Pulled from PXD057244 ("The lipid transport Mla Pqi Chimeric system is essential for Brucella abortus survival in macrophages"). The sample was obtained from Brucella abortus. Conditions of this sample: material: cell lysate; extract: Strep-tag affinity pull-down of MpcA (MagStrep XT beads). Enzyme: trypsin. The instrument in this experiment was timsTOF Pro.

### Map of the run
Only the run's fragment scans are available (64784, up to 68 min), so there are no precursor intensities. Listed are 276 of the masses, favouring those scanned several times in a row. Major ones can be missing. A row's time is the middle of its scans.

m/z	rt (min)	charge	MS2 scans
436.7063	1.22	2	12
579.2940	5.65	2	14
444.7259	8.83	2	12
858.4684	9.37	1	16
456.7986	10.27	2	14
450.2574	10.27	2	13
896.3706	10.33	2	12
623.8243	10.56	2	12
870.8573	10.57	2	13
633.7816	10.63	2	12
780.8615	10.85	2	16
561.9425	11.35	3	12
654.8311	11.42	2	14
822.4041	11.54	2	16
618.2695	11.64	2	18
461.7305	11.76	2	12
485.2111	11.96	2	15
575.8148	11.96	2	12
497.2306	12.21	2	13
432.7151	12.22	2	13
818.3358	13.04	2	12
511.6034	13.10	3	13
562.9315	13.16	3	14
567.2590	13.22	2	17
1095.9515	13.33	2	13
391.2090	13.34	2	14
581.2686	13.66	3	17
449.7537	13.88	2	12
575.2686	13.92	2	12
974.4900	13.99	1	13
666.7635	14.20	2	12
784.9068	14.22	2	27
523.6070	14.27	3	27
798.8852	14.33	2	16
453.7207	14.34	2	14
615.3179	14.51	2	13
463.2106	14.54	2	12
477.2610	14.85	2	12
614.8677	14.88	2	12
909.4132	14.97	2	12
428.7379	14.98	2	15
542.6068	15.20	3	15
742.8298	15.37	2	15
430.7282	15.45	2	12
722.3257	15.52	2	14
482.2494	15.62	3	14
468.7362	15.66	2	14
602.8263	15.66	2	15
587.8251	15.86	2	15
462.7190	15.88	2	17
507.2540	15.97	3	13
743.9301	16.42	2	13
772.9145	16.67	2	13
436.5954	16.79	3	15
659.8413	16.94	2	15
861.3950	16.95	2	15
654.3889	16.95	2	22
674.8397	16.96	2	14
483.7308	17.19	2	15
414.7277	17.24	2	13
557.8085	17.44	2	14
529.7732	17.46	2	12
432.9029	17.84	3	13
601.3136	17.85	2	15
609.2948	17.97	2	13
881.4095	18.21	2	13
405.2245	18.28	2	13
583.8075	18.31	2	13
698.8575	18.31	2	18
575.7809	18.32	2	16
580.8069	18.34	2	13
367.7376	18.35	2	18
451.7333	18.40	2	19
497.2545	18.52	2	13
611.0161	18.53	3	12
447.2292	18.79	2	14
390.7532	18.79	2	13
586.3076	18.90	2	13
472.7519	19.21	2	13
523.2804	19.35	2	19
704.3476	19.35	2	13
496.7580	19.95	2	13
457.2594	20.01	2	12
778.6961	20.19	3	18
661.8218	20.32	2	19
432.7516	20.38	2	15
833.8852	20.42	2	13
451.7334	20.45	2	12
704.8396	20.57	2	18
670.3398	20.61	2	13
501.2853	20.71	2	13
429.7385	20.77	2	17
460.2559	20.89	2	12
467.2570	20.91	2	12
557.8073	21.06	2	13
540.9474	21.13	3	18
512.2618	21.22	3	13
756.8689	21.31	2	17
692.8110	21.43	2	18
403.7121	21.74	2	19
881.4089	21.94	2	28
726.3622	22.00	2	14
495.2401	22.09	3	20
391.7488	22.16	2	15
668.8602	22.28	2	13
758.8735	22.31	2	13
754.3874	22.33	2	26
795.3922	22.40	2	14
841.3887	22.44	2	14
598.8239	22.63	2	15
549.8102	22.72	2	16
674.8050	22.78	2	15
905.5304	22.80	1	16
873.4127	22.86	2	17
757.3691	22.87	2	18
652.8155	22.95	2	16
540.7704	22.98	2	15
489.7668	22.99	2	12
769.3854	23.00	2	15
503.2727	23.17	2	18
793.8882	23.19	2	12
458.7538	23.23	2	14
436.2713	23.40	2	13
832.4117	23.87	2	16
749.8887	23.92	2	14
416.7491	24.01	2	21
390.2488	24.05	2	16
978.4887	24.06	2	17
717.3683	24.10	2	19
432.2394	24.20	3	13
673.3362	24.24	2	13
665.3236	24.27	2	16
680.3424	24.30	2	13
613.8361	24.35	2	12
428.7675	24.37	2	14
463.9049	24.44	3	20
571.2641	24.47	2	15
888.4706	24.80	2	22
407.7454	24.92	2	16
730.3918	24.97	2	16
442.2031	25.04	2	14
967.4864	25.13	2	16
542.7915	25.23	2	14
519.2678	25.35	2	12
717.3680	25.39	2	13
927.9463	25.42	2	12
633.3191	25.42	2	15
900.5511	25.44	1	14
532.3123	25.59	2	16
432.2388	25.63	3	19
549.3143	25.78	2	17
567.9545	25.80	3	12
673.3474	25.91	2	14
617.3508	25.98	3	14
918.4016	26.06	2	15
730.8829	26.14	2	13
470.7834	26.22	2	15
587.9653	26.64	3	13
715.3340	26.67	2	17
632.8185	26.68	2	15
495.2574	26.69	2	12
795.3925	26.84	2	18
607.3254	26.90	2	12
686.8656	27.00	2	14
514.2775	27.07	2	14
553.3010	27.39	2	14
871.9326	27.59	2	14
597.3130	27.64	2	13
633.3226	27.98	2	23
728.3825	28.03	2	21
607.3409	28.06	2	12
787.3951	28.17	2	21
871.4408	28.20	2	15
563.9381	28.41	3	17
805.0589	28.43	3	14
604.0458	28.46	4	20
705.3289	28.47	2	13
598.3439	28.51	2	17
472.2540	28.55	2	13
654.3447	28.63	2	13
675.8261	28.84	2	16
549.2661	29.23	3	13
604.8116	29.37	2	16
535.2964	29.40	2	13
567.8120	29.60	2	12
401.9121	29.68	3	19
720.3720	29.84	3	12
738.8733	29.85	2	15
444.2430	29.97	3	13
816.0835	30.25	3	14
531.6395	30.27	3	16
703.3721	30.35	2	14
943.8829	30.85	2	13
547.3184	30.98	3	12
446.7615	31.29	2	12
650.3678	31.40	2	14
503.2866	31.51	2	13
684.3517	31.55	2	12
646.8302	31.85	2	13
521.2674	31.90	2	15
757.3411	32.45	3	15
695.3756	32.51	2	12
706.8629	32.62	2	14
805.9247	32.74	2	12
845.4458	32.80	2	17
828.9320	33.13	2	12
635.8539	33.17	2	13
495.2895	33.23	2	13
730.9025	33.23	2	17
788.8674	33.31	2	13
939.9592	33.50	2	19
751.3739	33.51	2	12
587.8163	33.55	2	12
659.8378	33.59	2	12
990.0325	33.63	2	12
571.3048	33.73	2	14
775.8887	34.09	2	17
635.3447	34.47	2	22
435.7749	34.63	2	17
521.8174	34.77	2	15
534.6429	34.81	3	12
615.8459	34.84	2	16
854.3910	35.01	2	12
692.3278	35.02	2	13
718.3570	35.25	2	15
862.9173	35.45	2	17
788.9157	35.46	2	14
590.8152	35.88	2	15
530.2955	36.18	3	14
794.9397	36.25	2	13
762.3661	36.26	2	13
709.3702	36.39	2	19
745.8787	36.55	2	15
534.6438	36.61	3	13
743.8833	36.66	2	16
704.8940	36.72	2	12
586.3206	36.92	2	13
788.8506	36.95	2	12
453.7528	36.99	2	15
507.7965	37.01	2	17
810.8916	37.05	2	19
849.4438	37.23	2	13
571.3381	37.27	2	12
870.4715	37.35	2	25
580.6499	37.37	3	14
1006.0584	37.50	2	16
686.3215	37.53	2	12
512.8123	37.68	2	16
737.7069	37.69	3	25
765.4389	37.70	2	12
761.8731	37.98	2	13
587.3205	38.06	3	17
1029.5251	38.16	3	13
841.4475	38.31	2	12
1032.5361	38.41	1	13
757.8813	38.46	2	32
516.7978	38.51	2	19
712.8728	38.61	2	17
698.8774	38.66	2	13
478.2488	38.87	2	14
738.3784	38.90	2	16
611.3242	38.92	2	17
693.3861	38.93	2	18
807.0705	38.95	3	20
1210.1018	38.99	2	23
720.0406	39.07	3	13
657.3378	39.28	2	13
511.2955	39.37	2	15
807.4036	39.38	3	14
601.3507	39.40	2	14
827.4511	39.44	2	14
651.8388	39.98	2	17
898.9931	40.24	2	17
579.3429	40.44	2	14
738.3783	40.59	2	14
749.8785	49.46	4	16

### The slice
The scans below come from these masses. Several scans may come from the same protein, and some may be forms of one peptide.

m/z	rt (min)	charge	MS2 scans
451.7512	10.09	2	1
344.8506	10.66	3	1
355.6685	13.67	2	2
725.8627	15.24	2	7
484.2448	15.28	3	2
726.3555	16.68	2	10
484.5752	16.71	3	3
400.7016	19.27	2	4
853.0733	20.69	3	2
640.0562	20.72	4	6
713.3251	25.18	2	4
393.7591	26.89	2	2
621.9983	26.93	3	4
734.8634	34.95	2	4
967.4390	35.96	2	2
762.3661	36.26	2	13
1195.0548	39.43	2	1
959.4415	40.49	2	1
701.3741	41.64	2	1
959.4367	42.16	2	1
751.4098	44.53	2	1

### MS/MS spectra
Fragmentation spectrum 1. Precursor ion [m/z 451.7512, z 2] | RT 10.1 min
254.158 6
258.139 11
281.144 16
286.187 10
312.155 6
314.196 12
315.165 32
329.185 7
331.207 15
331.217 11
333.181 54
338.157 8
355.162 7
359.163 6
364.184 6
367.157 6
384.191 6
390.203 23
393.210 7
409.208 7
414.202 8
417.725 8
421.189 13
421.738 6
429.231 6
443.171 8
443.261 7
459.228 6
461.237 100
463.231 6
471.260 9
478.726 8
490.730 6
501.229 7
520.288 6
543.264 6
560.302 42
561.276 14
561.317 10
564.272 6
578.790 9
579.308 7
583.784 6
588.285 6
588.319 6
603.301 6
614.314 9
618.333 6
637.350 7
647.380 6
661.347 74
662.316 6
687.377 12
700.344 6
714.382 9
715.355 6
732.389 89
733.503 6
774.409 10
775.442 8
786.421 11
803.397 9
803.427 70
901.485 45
Sequence: VAATVAGEGK (high, 99%)
From: Peptidase, M20/M25/M40 family (BruAb1_2012, Q57AM0)
Peak identities: 333.181 = y3 +EGK; 390.203 = y4 +G; 461.237 = y5 +A; 560.302 = y6 +V; 661.347 = y7 +T; 732.389 = y8 +A; 803.427 = y9 +A; 315.165 = y3-H2O; 714.382 = y8-H2O; 715.355 = y8-NH3; 393.210 = y9-H2O^2; 329.185 = internal TVAG

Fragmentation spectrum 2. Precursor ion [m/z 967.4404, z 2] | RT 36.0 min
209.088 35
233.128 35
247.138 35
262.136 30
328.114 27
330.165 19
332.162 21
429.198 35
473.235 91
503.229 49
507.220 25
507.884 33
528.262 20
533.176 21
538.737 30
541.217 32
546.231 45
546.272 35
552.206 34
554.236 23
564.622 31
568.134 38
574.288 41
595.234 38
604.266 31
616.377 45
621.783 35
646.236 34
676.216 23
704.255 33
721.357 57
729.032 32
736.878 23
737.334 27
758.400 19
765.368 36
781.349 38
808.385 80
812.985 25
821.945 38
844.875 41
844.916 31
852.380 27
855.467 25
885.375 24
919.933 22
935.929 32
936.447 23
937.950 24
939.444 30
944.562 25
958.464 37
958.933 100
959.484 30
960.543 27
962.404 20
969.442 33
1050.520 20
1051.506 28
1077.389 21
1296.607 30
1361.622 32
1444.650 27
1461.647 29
Sequence: MVTNGAYM(ox)LESFTPNDK (high, 99%)
From: Oligopeptide ABC transporter, periplasmic oligopeptide-binding protein (BruAb2_0684, Q577U3)
Peak identities: 262.136 = y2 +DK; 473.235 = y4 +PN; 574.288 = y5 +T; 721.357 = y6 +F; 808.385 = y7 +S; 1050.520 = y9 +LE; 852.380 = y15^2; 332.162 = b3 +MVT; 503.229 = b5 +NG; 737.334 = b7 +AY; 1461.647 = b13; 1296.607 = y11-CH4SO; 958.933 = precursor-NH3^2; 330.165 = internal LES

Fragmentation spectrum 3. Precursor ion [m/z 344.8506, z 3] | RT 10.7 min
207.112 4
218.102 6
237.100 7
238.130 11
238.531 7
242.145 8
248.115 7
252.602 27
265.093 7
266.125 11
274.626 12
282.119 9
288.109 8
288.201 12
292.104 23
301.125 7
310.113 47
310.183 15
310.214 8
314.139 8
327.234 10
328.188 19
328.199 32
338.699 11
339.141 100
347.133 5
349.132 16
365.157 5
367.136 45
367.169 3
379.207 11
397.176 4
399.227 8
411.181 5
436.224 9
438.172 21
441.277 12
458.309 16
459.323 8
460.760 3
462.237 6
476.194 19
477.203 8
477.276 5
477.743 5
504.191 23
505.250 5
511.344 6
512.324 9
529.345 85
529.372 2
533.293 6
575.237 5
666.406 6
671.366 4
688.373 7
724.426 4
Sequence: HGDGHAIGLR (high, 99%)
From: Peptidase, M20/M25/M40 family (BruAb1_2012, Q57AM0)
Peak identities: 288.201 = y2 +LR; 458.309 = y4 +IG; 529.345 = y5 +A; 666.406 = y6 +H; 310.113 = b3 +HGD; 367.136 = b4 +G; 504.191 = b5 +H; 252.602 = b5^2; 575.237 = b6 +A; 328.199 = y3-NH3; 441.277 = y4-NH3; 512.324 = y5-NH3; 292.104 = b3-H2O; 349.132 = b4-H2O; 282.119 = a3; 339.141 = a4; 266.125 = internal GHA; 379.207 = internal GHAI

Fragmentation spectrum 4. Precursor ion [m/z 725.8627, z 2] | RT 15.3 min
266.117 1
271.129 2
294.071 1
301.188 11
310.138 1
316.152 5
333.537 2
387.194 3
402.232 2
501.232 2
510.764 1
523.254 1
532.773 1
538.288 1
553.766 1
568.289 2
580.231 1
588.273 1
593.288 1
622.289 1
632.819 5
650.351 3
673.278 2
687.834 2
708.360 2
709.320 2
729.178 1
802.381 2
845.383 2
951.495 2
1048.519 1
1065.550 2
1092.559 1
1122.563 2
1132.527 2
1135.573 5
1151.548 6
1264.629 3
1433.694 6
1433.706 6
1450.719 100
Sequence: SVEANGDKFTTPGK (high, 99%)
From: Oligopeptide ABC transporter, periplasmic oligopeptide-binding protein (BruAb2_0684, Q577U3)
Peak identities: 301.188 = y3 +PGK; 402.232 = y4 +T; 650.351 = y6 +FT; 532.773 = y10^2; 1135.573 = y11 +A; 568.289 = y11^2; 1264.629 = y12 +E; 632.819 = y12^2; 316.152 = b3 +SVE; 387.194 = b4 +A; 501.232 = b5 +N; 673.278 = b7 +GD; 1132.527 = b11-H2O; 1450.719 = precursor

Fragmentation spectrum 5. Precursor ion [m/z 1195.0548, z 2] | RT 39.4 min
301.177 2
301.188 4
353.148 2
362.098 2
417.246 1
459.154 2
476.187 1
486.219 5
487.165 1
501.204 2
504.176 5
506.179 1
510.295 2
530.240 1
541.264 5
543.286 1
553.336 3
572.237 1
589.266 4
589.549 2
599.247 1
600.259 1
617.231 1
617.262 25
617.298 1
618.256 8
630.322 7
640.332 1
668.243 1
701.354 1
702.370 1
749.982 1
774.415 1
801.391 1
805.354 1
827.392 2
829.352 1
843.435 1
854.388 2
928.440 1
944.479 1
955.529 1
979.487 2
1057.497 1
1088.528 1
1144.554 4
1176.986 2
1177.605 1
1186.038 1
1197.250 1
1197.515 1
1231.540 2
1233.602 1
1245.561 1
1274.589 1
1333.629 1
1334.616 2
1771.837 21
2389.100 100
Sequence: ADMDALPITETSGAEWASQNPGK (fairly high, 90%)
From: Peptidase, M20/M25/M40 family (BruAb1_2012, Q57AM0)
Peak identities: 301.188 = y3 +PGK; 543.286 = y5 +QN; 630.322 = y6 +S; 701.354 = y7 +A; 1144.554 = y11; 504.176 = b5; 617.262 = b6 +L; 827.392 = b8 +PI; 928.440 = b9 +T; 1057.497 = b10 +E; 1245.561 = b12 +TS; 599.247 = b6-H2O; 589.266 = a6; 1186.038 = precursor-H2O^2; 2389.100 = precursor

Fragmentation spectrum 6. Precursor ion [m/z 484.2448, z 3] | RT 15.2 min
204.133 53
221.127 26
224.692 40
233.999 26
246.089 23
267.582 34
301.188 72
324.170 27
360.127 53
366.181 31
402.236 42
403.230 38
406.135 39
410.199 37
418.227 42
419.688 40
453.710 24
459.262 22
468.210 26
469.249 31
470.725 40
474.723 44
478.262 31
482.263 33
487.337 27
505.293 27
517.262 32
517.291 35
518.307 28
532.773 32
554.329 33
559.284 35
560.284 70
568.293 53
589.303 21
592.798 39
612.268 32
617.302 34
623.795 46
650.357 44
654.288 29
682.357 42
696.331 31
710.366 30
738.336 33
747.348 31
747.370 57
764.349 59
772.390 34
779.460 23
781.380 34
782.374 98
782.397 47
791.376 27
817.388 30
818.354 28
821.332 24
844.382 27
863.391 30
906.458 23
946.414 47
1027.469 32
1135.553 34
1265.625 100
Same neutral mass as scan 4, at another charge and at about the same time. Shared peaks include that scan's y3, y4, y6, y10^2, y11 and y11^2.
Sequence: SVEANGDKFTTPGK (high, 99%)
From: Oligopeptide ABC transporter, periplasmic oligopeptide-binding protein (BruAb2_0684, Q577U3)
Peak identities: 204.133 = y2 +GK; 301.188 = y3 +P; 402.236 = y4 +T; 650.357 = y6 +FT; 532.773 = y10^2; 1135.553 = y11 +A; 568.293 = y11^2; 682.357 = y13^2 +VE; 474.723 = b9^2; 559.284 = y11-H2O^2; 623.795 = y12-H2O^2

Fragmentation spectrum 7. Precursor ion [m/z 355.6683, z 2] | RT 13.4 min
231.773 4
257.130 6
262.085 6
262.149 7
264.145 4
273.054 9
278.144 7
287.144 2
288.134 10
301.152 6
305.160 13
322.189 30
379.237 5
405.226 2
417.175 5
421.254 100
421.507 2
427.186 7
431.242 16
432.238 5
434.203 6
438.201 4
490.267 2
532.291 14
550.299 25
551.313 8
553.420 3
Sequence: none found

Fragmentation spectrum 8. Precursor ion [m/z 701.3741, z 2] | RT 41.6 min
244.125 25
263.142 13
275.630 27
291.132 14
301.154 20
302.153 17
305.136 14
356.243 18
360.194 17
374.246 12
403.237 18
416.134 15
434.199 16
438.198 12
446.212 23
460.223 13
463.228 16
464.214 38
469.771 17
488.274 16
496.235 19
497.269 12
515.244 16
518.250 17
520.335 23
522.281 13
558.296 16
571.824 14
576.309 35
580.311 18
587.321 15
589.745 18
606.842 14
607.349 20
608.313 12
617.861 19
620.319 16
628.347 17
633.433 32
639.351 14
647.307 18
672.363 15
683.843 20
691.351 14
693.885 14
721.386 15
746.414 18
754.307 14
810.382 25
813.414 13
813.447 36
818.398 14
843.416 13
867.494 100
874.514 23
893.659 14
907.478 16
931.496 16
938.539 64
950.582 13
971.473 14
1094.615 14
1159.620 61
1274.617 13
Sequence: TAAGYASM(ox)LFIIK (fairly high, 90%)
From: Oligopeptide ABC transporter, periplasmic oligopeptide-binding protein (BruAb2_0684, Q577U3)
Peak identities: 633.433 = y5; 867.494 = y7 +SM(ox); 938.539 = y8 +A; 469.771 = y8^2; 244.125 = b3 +TAA; 301.154 = b4 +G; 464.214 = b5 +Y; 446.212 = b5-H2O; 818.398 = b9-CH4SO; 374.246 = internal LFI

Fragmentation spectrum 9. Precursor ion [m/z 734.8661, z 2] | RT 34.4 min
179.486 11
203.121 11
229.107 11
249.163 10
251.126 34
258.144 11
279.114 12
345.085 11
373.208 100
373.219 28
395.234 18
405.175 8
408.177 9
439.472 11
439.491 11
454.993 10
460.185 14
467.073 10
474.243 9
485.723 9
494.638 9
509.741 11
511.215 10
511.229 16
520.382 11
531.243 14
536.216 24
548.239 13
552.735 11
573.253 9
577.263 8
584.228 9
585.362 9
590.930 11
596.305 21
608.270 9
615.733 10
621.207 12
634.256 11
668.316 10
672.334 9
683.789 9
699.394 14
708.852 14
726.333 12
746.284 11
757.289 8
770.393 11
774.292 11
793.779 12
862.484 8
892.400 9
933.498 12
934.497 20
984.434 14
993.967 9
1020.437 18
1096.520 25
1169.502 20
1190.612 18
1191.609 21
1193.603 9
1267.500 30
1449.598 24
Sequence: FMAGEAYNVIPEK (high, 99%)
From: Peptidase, M20/M25/M40 family (BruAb1_2012, Q57AM0)
Peak identities: 373.208 = y3 +PEK; 585.362 = y5 +VI; 699.394 = y6 +N; 862.484 = y7 +Y; 933.498 = y8 +A; 1190.612 = y11 +AGE; 279.114 = b2 +FM; 536.216 = b5 +AGE; 1096.520 = b10; 258.144 = y2-H2O; 251.126 = a2; 1191.609 = y11 M+1

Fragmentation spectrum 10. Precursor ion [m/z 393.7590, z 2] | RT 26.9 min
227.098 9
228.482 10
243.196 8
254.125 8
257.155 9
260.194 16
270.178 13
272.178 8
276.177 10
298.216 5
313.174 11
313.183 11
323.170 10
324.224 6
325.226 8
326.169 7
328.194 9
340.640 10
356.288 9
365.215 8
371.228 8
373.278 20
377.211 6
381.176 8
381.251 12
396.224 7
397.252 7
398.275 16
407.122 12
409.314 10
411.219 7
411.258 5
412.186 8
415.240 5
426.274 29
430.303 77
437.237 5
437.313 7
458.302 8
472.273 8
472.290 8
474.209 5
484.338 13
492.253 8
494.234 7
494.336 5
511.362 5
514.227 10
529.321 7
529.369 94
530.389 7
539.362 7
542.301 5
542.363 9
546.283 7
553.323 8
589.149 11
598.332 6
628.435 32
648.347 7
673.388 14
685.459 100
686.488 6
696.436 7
Sequence: TGVVGIIK (high, 99%)
From: Peptidase, M20/M25/M40 family (BruAb1_2012, Q57AM0)
Peak identities: 260.194 = y2 +IK; 373.278 = y3 +I; 430.303 = y4 +G; 529.369 = y5 +V; 628.435 = y6 +V; 685.459 = y7 +G; 396.224 = b5-H2O; 270.178 = internal VGI; 313.183 = internal GVVG

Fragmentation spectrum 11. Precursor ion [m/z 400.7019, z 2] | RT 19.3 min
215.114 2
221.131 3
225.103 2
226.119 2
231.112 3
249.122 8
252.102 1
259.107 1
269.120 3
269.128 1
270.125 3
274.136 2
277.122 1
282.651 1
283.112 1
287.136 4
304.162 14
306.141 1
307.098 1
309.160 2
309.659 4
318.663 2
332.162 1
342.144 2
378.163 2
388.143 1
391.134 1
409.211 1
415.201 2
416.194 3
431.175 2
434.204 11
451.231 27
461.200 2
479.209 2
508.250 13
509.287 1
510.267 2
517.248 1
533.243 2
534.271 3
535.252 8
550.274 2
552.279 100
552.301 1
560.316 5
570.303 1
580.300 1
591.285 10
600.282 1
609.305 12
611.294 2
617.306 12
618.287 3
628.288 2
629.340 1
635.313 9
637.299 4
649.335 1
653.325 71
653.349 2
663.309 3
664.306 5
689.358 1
Sequence: none found

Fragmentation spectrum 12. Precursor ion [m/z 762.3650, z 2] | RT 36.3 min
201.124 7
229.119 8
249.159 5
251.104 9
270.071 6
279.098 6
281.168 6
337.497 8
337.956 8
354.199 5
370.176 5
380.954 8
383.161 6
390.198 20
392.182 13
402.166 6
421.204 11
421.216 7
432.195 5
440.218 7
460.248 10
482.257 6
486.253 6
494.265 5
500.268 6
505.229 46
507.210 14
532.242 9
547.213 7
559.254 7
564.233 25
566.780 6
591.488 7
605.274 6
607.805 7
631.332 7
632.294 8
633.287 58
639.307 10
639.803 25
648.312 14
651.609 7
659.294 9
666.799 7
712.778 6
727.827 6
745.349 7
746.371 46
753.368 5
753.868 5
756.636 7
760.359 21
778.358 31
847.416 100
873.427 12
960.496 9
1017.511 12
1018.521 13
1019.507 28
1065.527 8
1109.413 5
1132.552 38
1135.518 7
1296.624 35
Sequence: DLYDGLTIQDADGK (high, 99%)
From: Oligopeptide ABC transporter, periplasmic oligopeptide-binding protein (BruAb2_0684, Q577U3)
Peak identities: 390.198 = y4; 505.229 = y5 +D; 633.287 = y6 +Q; 746.371 = y7 +I; 847.416 = y8 +T; 960.496 = y9 +L; 1017.511 = y10 +G; 1132.552 = y11 +D; 566.780 = y11^2; 648.312 = y12^2 +Y; 229.119 = b2 +DL; 392.182 = b3 +Y; 507.210 = b4 +D; 564.233 = b5 +G; 778.358 = b7 +LT; 1019.507 = b9 +IQ; 639.307 = y12-H2O^2; 639.803 = y12-NH3^2; 760.359 = b7-H2O; 873.427 = b8-H2O; 201.124 = a2; 753.368 = precursor-H2O^2; 251.104 = internal YD-CO; 279.098 = internal YD; 753.868 = precursor-H2O^2 M+1; 1018.521 = y10 M+1

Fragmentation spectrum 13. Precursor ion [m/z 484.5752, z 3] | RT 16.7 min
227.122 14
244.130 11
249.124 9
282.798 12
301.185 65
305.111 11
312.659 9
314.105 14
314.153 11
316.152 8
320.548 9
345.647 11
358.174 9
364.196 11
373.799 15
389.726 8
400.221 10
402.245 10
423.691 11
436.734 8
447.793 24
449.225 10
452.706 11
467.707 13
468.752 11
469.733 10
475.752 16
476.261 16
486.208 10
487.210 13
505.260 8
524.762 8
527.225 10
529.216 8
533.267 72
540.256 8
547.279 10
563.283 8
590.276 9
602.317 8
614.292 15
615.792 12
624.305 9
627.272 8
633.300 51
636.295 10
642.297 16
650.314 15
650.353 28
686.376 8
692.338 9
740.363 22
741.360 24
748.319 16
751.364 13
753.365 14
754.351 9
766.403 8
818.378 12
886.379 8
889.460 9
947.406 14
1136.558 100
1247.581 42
Relative to scan 6, the neutral mass is about 0.99 Da heavier. Recurring here: scan 6's y3 and y6. Shifted by that mass, divided by the ion's charge: scan 6's y10^2 to 533.267, y11 to 1136.558.
Sequence: SVEAN(deam)GDKFTTPGK (high, 99%)
From: Oligopeptide ABC transporter, periplasmic oligopeptide-binding protein (BruAb2_0684, Q577U3)
Peak identities: 301.185 = y3 +PGK; 650.353 = y6 +FTT; 389.726 = y7^2 +K; 475.752 = y9^2 +GD; 533.267 = y10^2 +N(deam); 1136.558 = y11 +A; 633.300 = y12^2 +E; 316.152 = b3 +SVE; 1247.581 = y12-H2O; 624.305 = y12-H2O^2; 615.792 = b12-H2O^2; 244.130 = internal DK; 249.124 = internal FT

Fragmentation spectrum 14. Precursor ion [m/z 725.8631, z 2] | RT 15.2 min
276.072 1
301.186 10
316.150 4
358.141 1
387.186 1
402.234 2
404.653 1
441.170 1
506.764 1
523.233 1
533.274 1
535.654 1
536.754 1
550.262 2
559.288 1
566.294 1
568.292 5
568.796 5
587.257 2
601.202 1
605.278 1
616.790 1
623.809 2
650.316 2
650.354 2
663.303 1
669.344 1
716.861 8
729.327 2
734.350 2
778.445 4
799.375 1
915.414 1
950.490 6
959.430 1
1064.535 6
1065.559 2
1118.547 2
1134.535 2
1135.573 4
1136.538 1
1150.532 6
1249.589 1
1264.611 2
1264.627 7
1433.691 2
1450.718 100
The same precursor as scan 4 and at about the same time. Recurring here: that scan's b3, b4, y3, y4, y6, y11, y11^2 and y12.
Sequence: SVEANGDKFTTPGK (high, 99%)
From: Oligopeptide ABC transporter, periplasmic oligopeptide-binding protein (BruAb2_0684, Q577U3)
Peak identities: 301.186 = y3 +PGK; 402.234 = y4 +T; 650.354 = y6 +FT; 778.445 = y7 +K; 950.490 = y9 +GD; 1064.535 = y10 +N; 1135.573 = y11 +A; 568.292 = y11^2; 1264.611 = y12 +E; 316.150 = b3 +SVE; 387.186 = b4 +A; 1150.532 = b11; 1118.547 = y11-NH3; 559.288 = y11-H2O^2; 623.809 = y12-H2O^2; 716.861 = precursor-H2O^2; 1450.718 = precursor; 568.796 = y11^2 M+1

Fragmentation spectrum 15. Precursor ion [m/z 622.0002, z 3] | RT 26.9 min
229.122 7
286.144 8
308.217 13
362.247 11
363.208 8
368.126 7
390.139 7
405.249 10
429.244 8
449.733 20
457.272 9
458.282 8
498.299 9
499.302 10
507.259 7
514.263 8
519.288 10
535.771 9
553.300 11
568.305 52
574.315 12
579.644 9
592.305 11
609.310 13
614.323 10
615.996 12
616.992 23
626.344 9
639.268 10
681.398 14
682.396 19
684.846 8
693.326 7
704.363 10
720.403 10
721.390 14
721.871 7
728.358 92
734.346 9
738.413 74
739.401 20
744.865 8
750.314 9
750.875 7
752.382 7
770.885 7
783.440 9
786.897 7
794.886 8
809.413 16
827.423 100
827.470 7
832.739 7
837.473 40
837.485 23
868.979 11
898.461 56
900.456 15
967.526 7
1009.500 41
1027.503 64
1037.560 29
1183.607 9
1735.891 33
Sequence: KPVDQLGVEAVDDHTLK (high, 99%)
From: Oligopeptide ABC transporter, periplasmic oligopeptide-binding protein (BruAb2_0684, Q577U3)
Peak identities: 498.299 = y4; 728.358 = y6 +DD; 827.423 = y7 +V; 898.461 = y8 +A; 449.733 = y8^2; 1027.503 = y9 +E; 514.263 = y9^2; 1183.607 = y11 +GV; 592.305 = y11^2; 1735.891 = y16; 568.305 = b5; 681.398 = b6 +L; 738.413 = b7 +G; 837.485 = b8 +V; 1037.560 = b10 +EA; 519.288 = b10^2; 626.344 = b12^2 +VD; 752.382 = b14^2 +DH; 809.413 = y7-H2O; 1009.500 = y9-H2O; 704.363 = y13-NH3^2; 720.403 = b7-H2O; 721.390 = b7-NH3; 615.996 = precursor-H2O^3; 553.300 = internal PVDQL

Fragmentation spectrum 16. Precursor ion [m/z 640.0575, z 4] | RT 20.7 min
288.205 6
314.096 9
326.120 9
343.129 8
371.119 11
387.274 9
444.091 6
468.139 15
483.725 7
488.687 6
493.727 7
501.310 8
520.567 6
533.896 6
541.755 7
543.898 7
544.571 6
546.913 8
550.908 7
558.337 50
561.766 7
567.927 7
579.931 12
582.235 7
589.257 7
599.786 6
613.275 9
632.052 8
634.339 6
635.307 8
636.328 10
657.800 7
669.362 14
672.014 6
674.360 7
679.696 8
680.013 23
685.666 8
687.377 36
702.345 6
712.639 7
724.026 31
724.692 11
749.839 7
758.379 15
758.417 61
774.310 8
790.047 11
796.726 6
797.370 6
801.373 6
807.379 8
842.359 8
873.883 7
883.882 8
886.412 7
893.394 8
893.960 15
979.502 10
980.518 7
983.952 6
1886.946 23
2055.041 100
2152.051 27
Sequence: GNDTDPATLDHHHTSTVAEGNVLR (fairly high, 90%)
From: Oligopeptide ABC transporter, periplasmic oligopeptide-binding protein (BruAb2_0684, Q577U3)
Peak identities: 288.205 = y2 +LR; 387.274 = y3 +V; 501.310 = y4 +N; 558.337 = y5 +G; 687.377 = y6 +E; 758.417 = y7 +A; 1886.946 = y17; 979.502 = y18^2 +A; 2055.041 = y19 +P; 724.026 = y20^3 +D; 533.896 = b15^3; 669.362 = y6-H2O; 702.345 = y13-NH3^2; 2152.051 = y20-H2O; 371.119 = b4-NH3; 842.359 = b16-NH3^2

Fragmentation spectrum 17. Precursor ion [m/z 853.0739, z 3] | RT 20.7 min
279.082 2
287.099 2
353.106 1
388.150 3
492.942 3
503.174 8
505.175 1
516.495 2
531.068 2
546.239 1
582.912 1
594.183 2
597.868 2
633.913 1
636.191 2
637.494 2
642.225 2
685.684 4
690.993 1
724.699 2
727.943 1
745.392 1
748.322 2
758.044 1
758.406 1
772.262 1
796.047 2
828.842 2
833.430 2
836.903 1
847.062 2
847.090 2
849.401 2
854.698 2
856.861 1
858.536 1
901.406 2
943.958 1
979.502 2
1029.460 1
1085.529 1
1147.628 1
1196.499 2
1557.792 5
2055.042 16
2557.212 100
Same neutral mass as scan 16, at another charge and at about the same time. Recurring here: scan 16's y7, y18^2 and y19.
Sequence: GNDTDPATLDHHHTSTVAEGNVLR (fairly high, 90%)
From: Oligopeptide ABC transporter, periplasmic oligopeptide-binding protein (BruAb2_0684, Q577U3)
Peak identities: 758.406 = y7; 1557.792 = y14; 836.903 = y15^2 +D; 943.958 = y17^2 +TL; 979.502 = y18^2 +A; 2055.042 = y19 +P; 1085.529 = y20^2 +D; 796.047 = y22^3 +DT; 287.099 = b3 +GND; 388.150 = b4 +T; 503.174 = b5 +D; 748.322 = b14-NH3^2; 847.062 = precursor-H2O^3; 2557.212 = precursor

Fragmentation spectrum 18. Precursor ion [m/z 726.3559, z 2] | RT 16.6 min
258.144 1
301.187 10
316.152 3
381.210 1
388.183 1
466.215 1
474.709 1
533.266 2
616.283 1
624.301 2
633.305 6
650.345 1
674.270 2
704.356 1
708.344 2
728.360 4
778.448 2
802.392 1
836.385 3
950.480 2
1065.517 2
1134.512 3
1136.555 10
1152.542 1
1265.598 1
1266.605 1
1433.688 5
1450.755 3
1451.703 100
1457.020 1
Same neutral mass as scan 13, at another charge and at about the same time. Shared peaks include scan 13's b3, y3, y6, y10^2, y11 and y12^2.
Sequence: SVEAN(deam)GDKFTTPGK (high, 98%)
From: Oligopeptide ABC transporter, periplasmic oligopeptide-binding protein (BruAb2_0684, Q577U3)
Peak identities: 301.187 = y3 +PGK; 650.345 = y6 +FTT; 778.448 = y7 +K; 950.480 = y9 +GD; 1065.517 = y10 +N(deam); 533.266 = y10^2; 1136.555 = y11 +A; 1265.598 = y12 +E; 633.305 = y12^2; 316.152 = b3 +SVE; 674.270 = b7; 381.210 = y7-NH3^2; 624.301 = y12-H2O^2; 466.215 = b9-H2O^2; 1134.512 = b11-NH3; 616.283 = b12-NH3^2; 1451.703 = precursor; 1266.605 = y12 M+1

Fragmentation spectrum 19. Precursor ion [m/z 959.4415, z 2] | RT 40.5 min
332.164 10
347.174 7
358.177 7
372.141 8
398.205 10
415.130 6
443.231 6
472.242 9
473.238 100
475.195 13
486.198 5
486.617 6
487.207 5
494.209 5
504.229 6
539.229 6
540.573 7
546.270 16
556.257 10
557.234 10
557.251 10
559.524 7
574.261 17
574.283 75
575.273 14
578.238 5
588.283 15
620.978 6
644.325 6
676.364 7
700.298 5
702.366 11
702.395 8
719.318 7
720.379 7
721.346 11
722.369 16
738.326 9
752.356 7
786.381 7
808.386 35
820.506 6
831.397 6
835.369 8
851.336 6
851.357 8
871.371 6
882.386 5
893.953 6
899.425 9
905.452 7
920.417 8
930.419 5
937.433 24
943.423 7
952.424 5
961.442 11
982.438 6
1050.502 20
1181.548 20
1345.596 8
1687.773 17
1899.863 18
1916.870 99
Relative to scan 2, the neutral mass is about 16.00 Da lighter. Recurring here: scan 2's b3, y4, y5, y6, y7 and y9.
Sequence: MVTNGAYMLESFTPNDK (high, 99%)
From: Oligopeptide ABC transporter, periplasmic oligopeptide-binding protein (BruAb2_0684, Q577U3)
Peak identities: 473.238 = y4; 574.283 = y5 +T; 721.346 = y6 +F; 808.386 = y7 +S; 937.433 = y8 +E; 1050.502 = y9 +L; 1181.548 = y10 +M; 1687.773 = y15; 332.164 = b3 +MVT; 574.261 = b6 +NGA; 358.177 = y3-H2O; 557.251 = y5-NH3; 920.417 = y8-NH3; 835.369 = y15-H2O^2; 486.198 = b5-NH3; 556.257 = b6-H2O; 557.234 = b6-NH3; 719.318 = b7-H2O; 851.336 = b8-NH3; 546.270 = a6

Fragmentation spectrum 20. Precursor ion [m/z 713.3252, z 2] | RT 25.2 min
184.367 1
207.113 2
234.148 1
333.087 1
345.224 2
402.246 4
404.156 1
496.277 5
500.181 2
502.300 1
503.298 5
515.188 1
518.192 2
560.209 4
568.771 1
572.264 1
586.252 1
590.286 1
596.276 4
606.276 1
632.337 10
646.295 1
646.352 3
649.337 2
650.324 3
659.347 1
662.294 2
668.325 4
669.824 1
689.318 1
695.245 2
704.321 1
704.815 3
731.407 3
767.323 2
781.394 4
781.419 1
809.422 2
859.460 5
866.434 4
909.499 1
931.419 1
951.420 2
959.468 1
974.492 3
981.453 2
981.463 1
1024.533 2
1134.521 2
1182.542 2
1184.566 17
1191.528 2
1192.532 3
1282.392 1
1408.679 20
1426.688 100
Sequence: SFGC(cam)DQVETGIGR (high, 99%)
From: Peptidase, M20/M25/M40 family (BruAb1_2012, Q57AM0)
Peak identities: 345.224 = y3 +IGR; 402.246 = y4 +G; 503.298 = y5 +T; 632.337 = y6 +E; 731.407 = y7 +V; 859.460 = y8 +Q; 974.492 = y9 +D; 1134.521 = y10 +C(cam); 596.276 = y11^2 +G; 695.245 = b6; 207.113 = a2; 704.321 = precursor-H2O^2; 704.815 = precursor-NH3^2
Likely interfering peptide: EIC(cam)DKLGDYVSK (2+), giving 496.277 = y4; 518.192 = b4; 668.325 = y6; 909.499 = y8; 931.419 = b8; 1024.533 = y9; 1184.566 = y10

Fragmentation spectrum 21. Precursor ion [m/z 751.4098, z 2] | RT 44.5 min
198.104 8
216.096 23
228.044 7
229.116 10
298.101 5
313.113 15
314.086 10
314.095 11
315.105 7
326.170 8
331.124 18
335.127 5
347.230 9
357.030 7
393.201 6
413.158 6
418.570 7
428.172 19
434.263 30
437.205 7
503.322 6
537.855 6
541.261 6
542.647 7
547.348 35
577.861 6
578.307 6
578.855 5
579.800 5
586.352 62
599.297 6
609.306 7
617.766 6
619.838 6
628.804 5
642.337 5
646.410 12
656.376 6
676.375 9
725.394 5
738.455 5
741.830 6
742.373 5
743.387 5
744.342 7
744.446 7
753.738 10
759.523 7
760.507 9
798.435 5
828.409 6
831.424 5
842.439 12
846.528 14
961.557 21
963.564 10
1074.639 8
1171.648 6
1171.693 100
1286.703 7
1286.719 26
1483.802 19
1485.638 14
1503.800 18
Sequence: NTDPLDSLVISVTK (high, 99%)
From: Peptidase, M20/M25/M40 family (BruAb1_2012, Q57AM0)
Peak identities: 347.230 = y3 +VTK; 434.263 = y4 +S; 547.348 = y5 +I; 646.410 = y6 +V; 846.528 = y8 +SL; 961.557 = y9 +D; 1074.639 = y10 +L; 1171.693 = y11 +P; 586.352 = y11^2; 1286.719 = y12 +D; 216.096 = b2 +NT; 331.124 = b3 +D; 428.172 = b4 +P; 541.261 = b5 +L; 313.113 = b3-H2O; 314.095 = b3-NH3; 229.116 = internal LD; 326.170 = internal DPL

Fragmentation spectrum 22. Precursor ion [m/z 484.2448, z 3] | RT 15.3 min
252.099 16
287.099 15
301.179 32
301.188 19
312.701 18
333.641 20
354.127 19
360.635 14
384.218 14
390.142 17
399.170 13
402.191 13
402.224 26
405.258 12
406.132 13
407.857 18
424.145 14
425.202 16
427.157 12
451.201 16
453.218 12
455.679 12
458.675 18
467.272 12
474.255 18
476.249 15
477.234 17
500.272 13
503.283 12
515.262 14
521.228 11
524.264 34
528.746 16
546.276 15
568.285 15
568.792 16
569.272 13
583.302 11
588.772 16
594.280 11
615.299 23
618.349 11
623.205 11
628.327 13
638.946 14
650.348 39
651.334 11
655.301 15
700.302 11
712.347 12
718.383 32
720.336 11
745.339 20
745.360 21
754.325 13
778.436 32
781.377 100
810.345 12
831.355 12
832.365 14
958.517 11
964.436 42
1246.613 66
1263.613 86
The same precursor as scan 6 and at about the same time. The peaks in common include scan 6's y3, y6 and y11^2.
Sequence: SVEANGDKFTTPGK (fairly high, 90%)
From: Oligopeptide ABC transporter, periplasmic oligopeptide-binding protein (BruAb2_0684, Q577U3)
Peak identities: 301.188 = y3 +PGK; 503.283 = y5 +TT; 650.348 = y6 +F; 778.436 = y7 +K; 568.285 = y11^2; 384.218 = y4-H2O; 524.264 = y10-NH3^2; 1246.613 = y12-H2O; 615.299 = b12-H2O^2; 287.099 = internal NGD; 568.792 = y11^2 M+1

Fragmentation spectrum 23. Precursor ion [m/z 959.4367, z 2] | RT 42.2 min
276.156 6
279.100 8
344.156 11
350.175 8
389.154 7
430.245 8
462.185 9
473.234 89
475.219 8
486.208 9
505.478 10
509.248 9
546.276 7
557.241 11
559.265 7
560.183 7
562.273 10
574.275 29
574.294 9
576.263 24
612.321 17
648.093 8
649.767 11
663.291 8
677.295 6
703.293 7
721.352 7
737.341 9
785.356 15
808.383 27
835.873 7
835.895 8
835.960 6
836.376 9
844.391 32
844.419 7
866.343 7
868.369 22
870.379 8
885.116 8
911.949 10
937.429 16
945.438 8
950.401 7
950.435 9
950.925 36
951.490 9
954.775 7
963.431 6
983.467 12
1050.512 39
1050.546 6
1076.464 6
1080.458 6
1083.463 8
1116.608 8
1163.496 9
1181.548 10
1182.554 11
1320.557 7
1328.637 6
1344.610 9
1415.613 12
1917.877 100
The same precursor as scan 19, but 2 min later. The peaks in common include scan 19's b6, y4, y6, y7, y8, y9 and y10.
Sequence: MVTNGAYMLESFTPNDK (high, 99%)
From: Oligopeptide ABC transporter, periplasmic oligopeptide-binding protein (BruAb2_0684, Q577U3)
Peak identities: 473.234 = y4; 721.352 = y6 +FT; 808.383 = y7 +S; 937.429 = y8 +E; 1050.512 = y9 +L; 1181.548 = y10 +M; 844.391 = y15^2; 574.275 = b6; 737.341 = b7 +Y; 868.369 = b8 +M; 1344.610 = b12; 785.356 = y14-NH3^2; 835.873 = y15-NH3^2; 486.208 = b5-NH3; 557.241 = b6-NH3; 963.431 = b9-H2O; 546.276 = a6; 950.435 = precursor-H2O^2; 950.925 = precursor-NH3^2; 1917.877 = precursor; 344.156 = internal TNGA; 836.376 = y15-NH3^2 M+1; 1182.554 = y10 M+1

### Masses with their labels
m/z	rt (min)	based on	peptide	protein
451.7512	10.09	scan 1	VAATVAGEGK	Peptidase, M20/M25/M40 family (Q57AM0)
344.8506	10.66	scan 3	HGDGHAIGLR	Peptidase, M20/M25/M40 family (Q57AM0)
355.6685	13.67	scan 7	no label	-
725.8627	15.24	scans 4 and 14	SVEANGDKFTTPGK	Oligopeptide ABC transporter, periplasmic oligopeptide-binding protein (Q577U3)
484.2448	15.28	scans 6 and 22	SVEANGDKFTTPGK	Oligopeptide ABC transporter, periplasmic oligopeptide-binding protein (Q577U3)
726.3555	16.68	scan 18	SVEAN(deam)GDKFTTPGK	Oligopeptide ABC transporter, periplasmic oligopeptide-binding protein (Q577U3)
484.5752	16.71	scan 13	SVEAN(deam)GDKFTTPGK	Oligopeptide ABC transporter, periplasmic oligopeptide-binding protein (Q577U3)
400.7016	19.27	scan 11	no label	-
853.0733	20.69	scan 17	GNDTDPATLDHHHTSTVAEGNVLR	Oligopeptide ABC transporter, periplasmic oligopeptide-binding protein (Q577U3)
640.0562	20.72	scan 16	GNDTDPATLDHHHTSTVAEGNVLR	Oligopeptide ABC transporter, periplasmic oligopeptide-binding protein (Q577U3)
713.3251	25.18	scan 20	SFGC(cam)DQVETGIGR	Peptidase, M20/M25/M40 family (Q57AM0)
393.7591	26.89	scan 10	TGVVGIIK	Peptidase, M20/M25/M40 family (Q57AM0)
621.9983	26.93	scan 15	KPVDQLGVEAVDDHTLK	Oligopeptide ABC transporter, periplasmic oligopeptide-binding protein (Q577U3)
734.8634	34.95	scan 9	FMAGEAYNVIPEK	Peptidase, M20/M25/M40 family (Q57AM0)
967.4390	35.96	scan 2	MVTNGAYM(ox)LESFTPNDK	Oligopeptide ABC transporter, periplasmic oligopeptide-binding protein (Q577U3)
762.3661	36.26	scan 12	DLYDGLTIQDADGK	Oligopeptide ABC transporter, periplasmic oligopeptide-binding protein (Q577U3)
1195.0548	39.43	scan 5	ADMDALPITETSGAEWASQNPGK	Peptidase, M20/M25/M40 family (Q57AM0)
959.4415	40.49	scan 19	MVTNGAYMLESFTPNDK	Oligopeptide ABC transporter, periplasmic oligopeptide-binding protein (Q577U3)
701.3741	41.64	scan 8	TAAGYASM(ox)LFIIK	Oligopeptide ABC transporter, periplasmic oligopeptide-binding protein (Q577U3)
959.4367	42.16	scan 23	MVTNGAYMLESFTPNDK	Oligopeptide ABC transporter, periplasmic oligopeptide-binding protein (Q577U3)
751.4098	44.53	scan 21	NTDPLDSLVISVTK	Peptidase, M20/M25/M40 family (Q57AM0)

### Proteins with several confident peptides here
- Scans 1, 3, 5, 9, 10, 20 and 21: 7 peptides of Peptidase, M20/M25/M40 family (BruAb1_2012, Q57AM0). These scans cover residues 44-64, 67-99, 226-252 and 313-322 of its 387 residues.
- Scans 2, 4, 6, 8, 12, 13, 14, 15, 16, 17, 18, 19, 22 and 23: 6 peptides of Oligopeptide ABC transporter, periplasmic oligopeptide-binding protein (BruAb2_0684, Q577U3). These scans cover residues 28-65, 116-128, 138-154 and 180-210 of its 525 residues.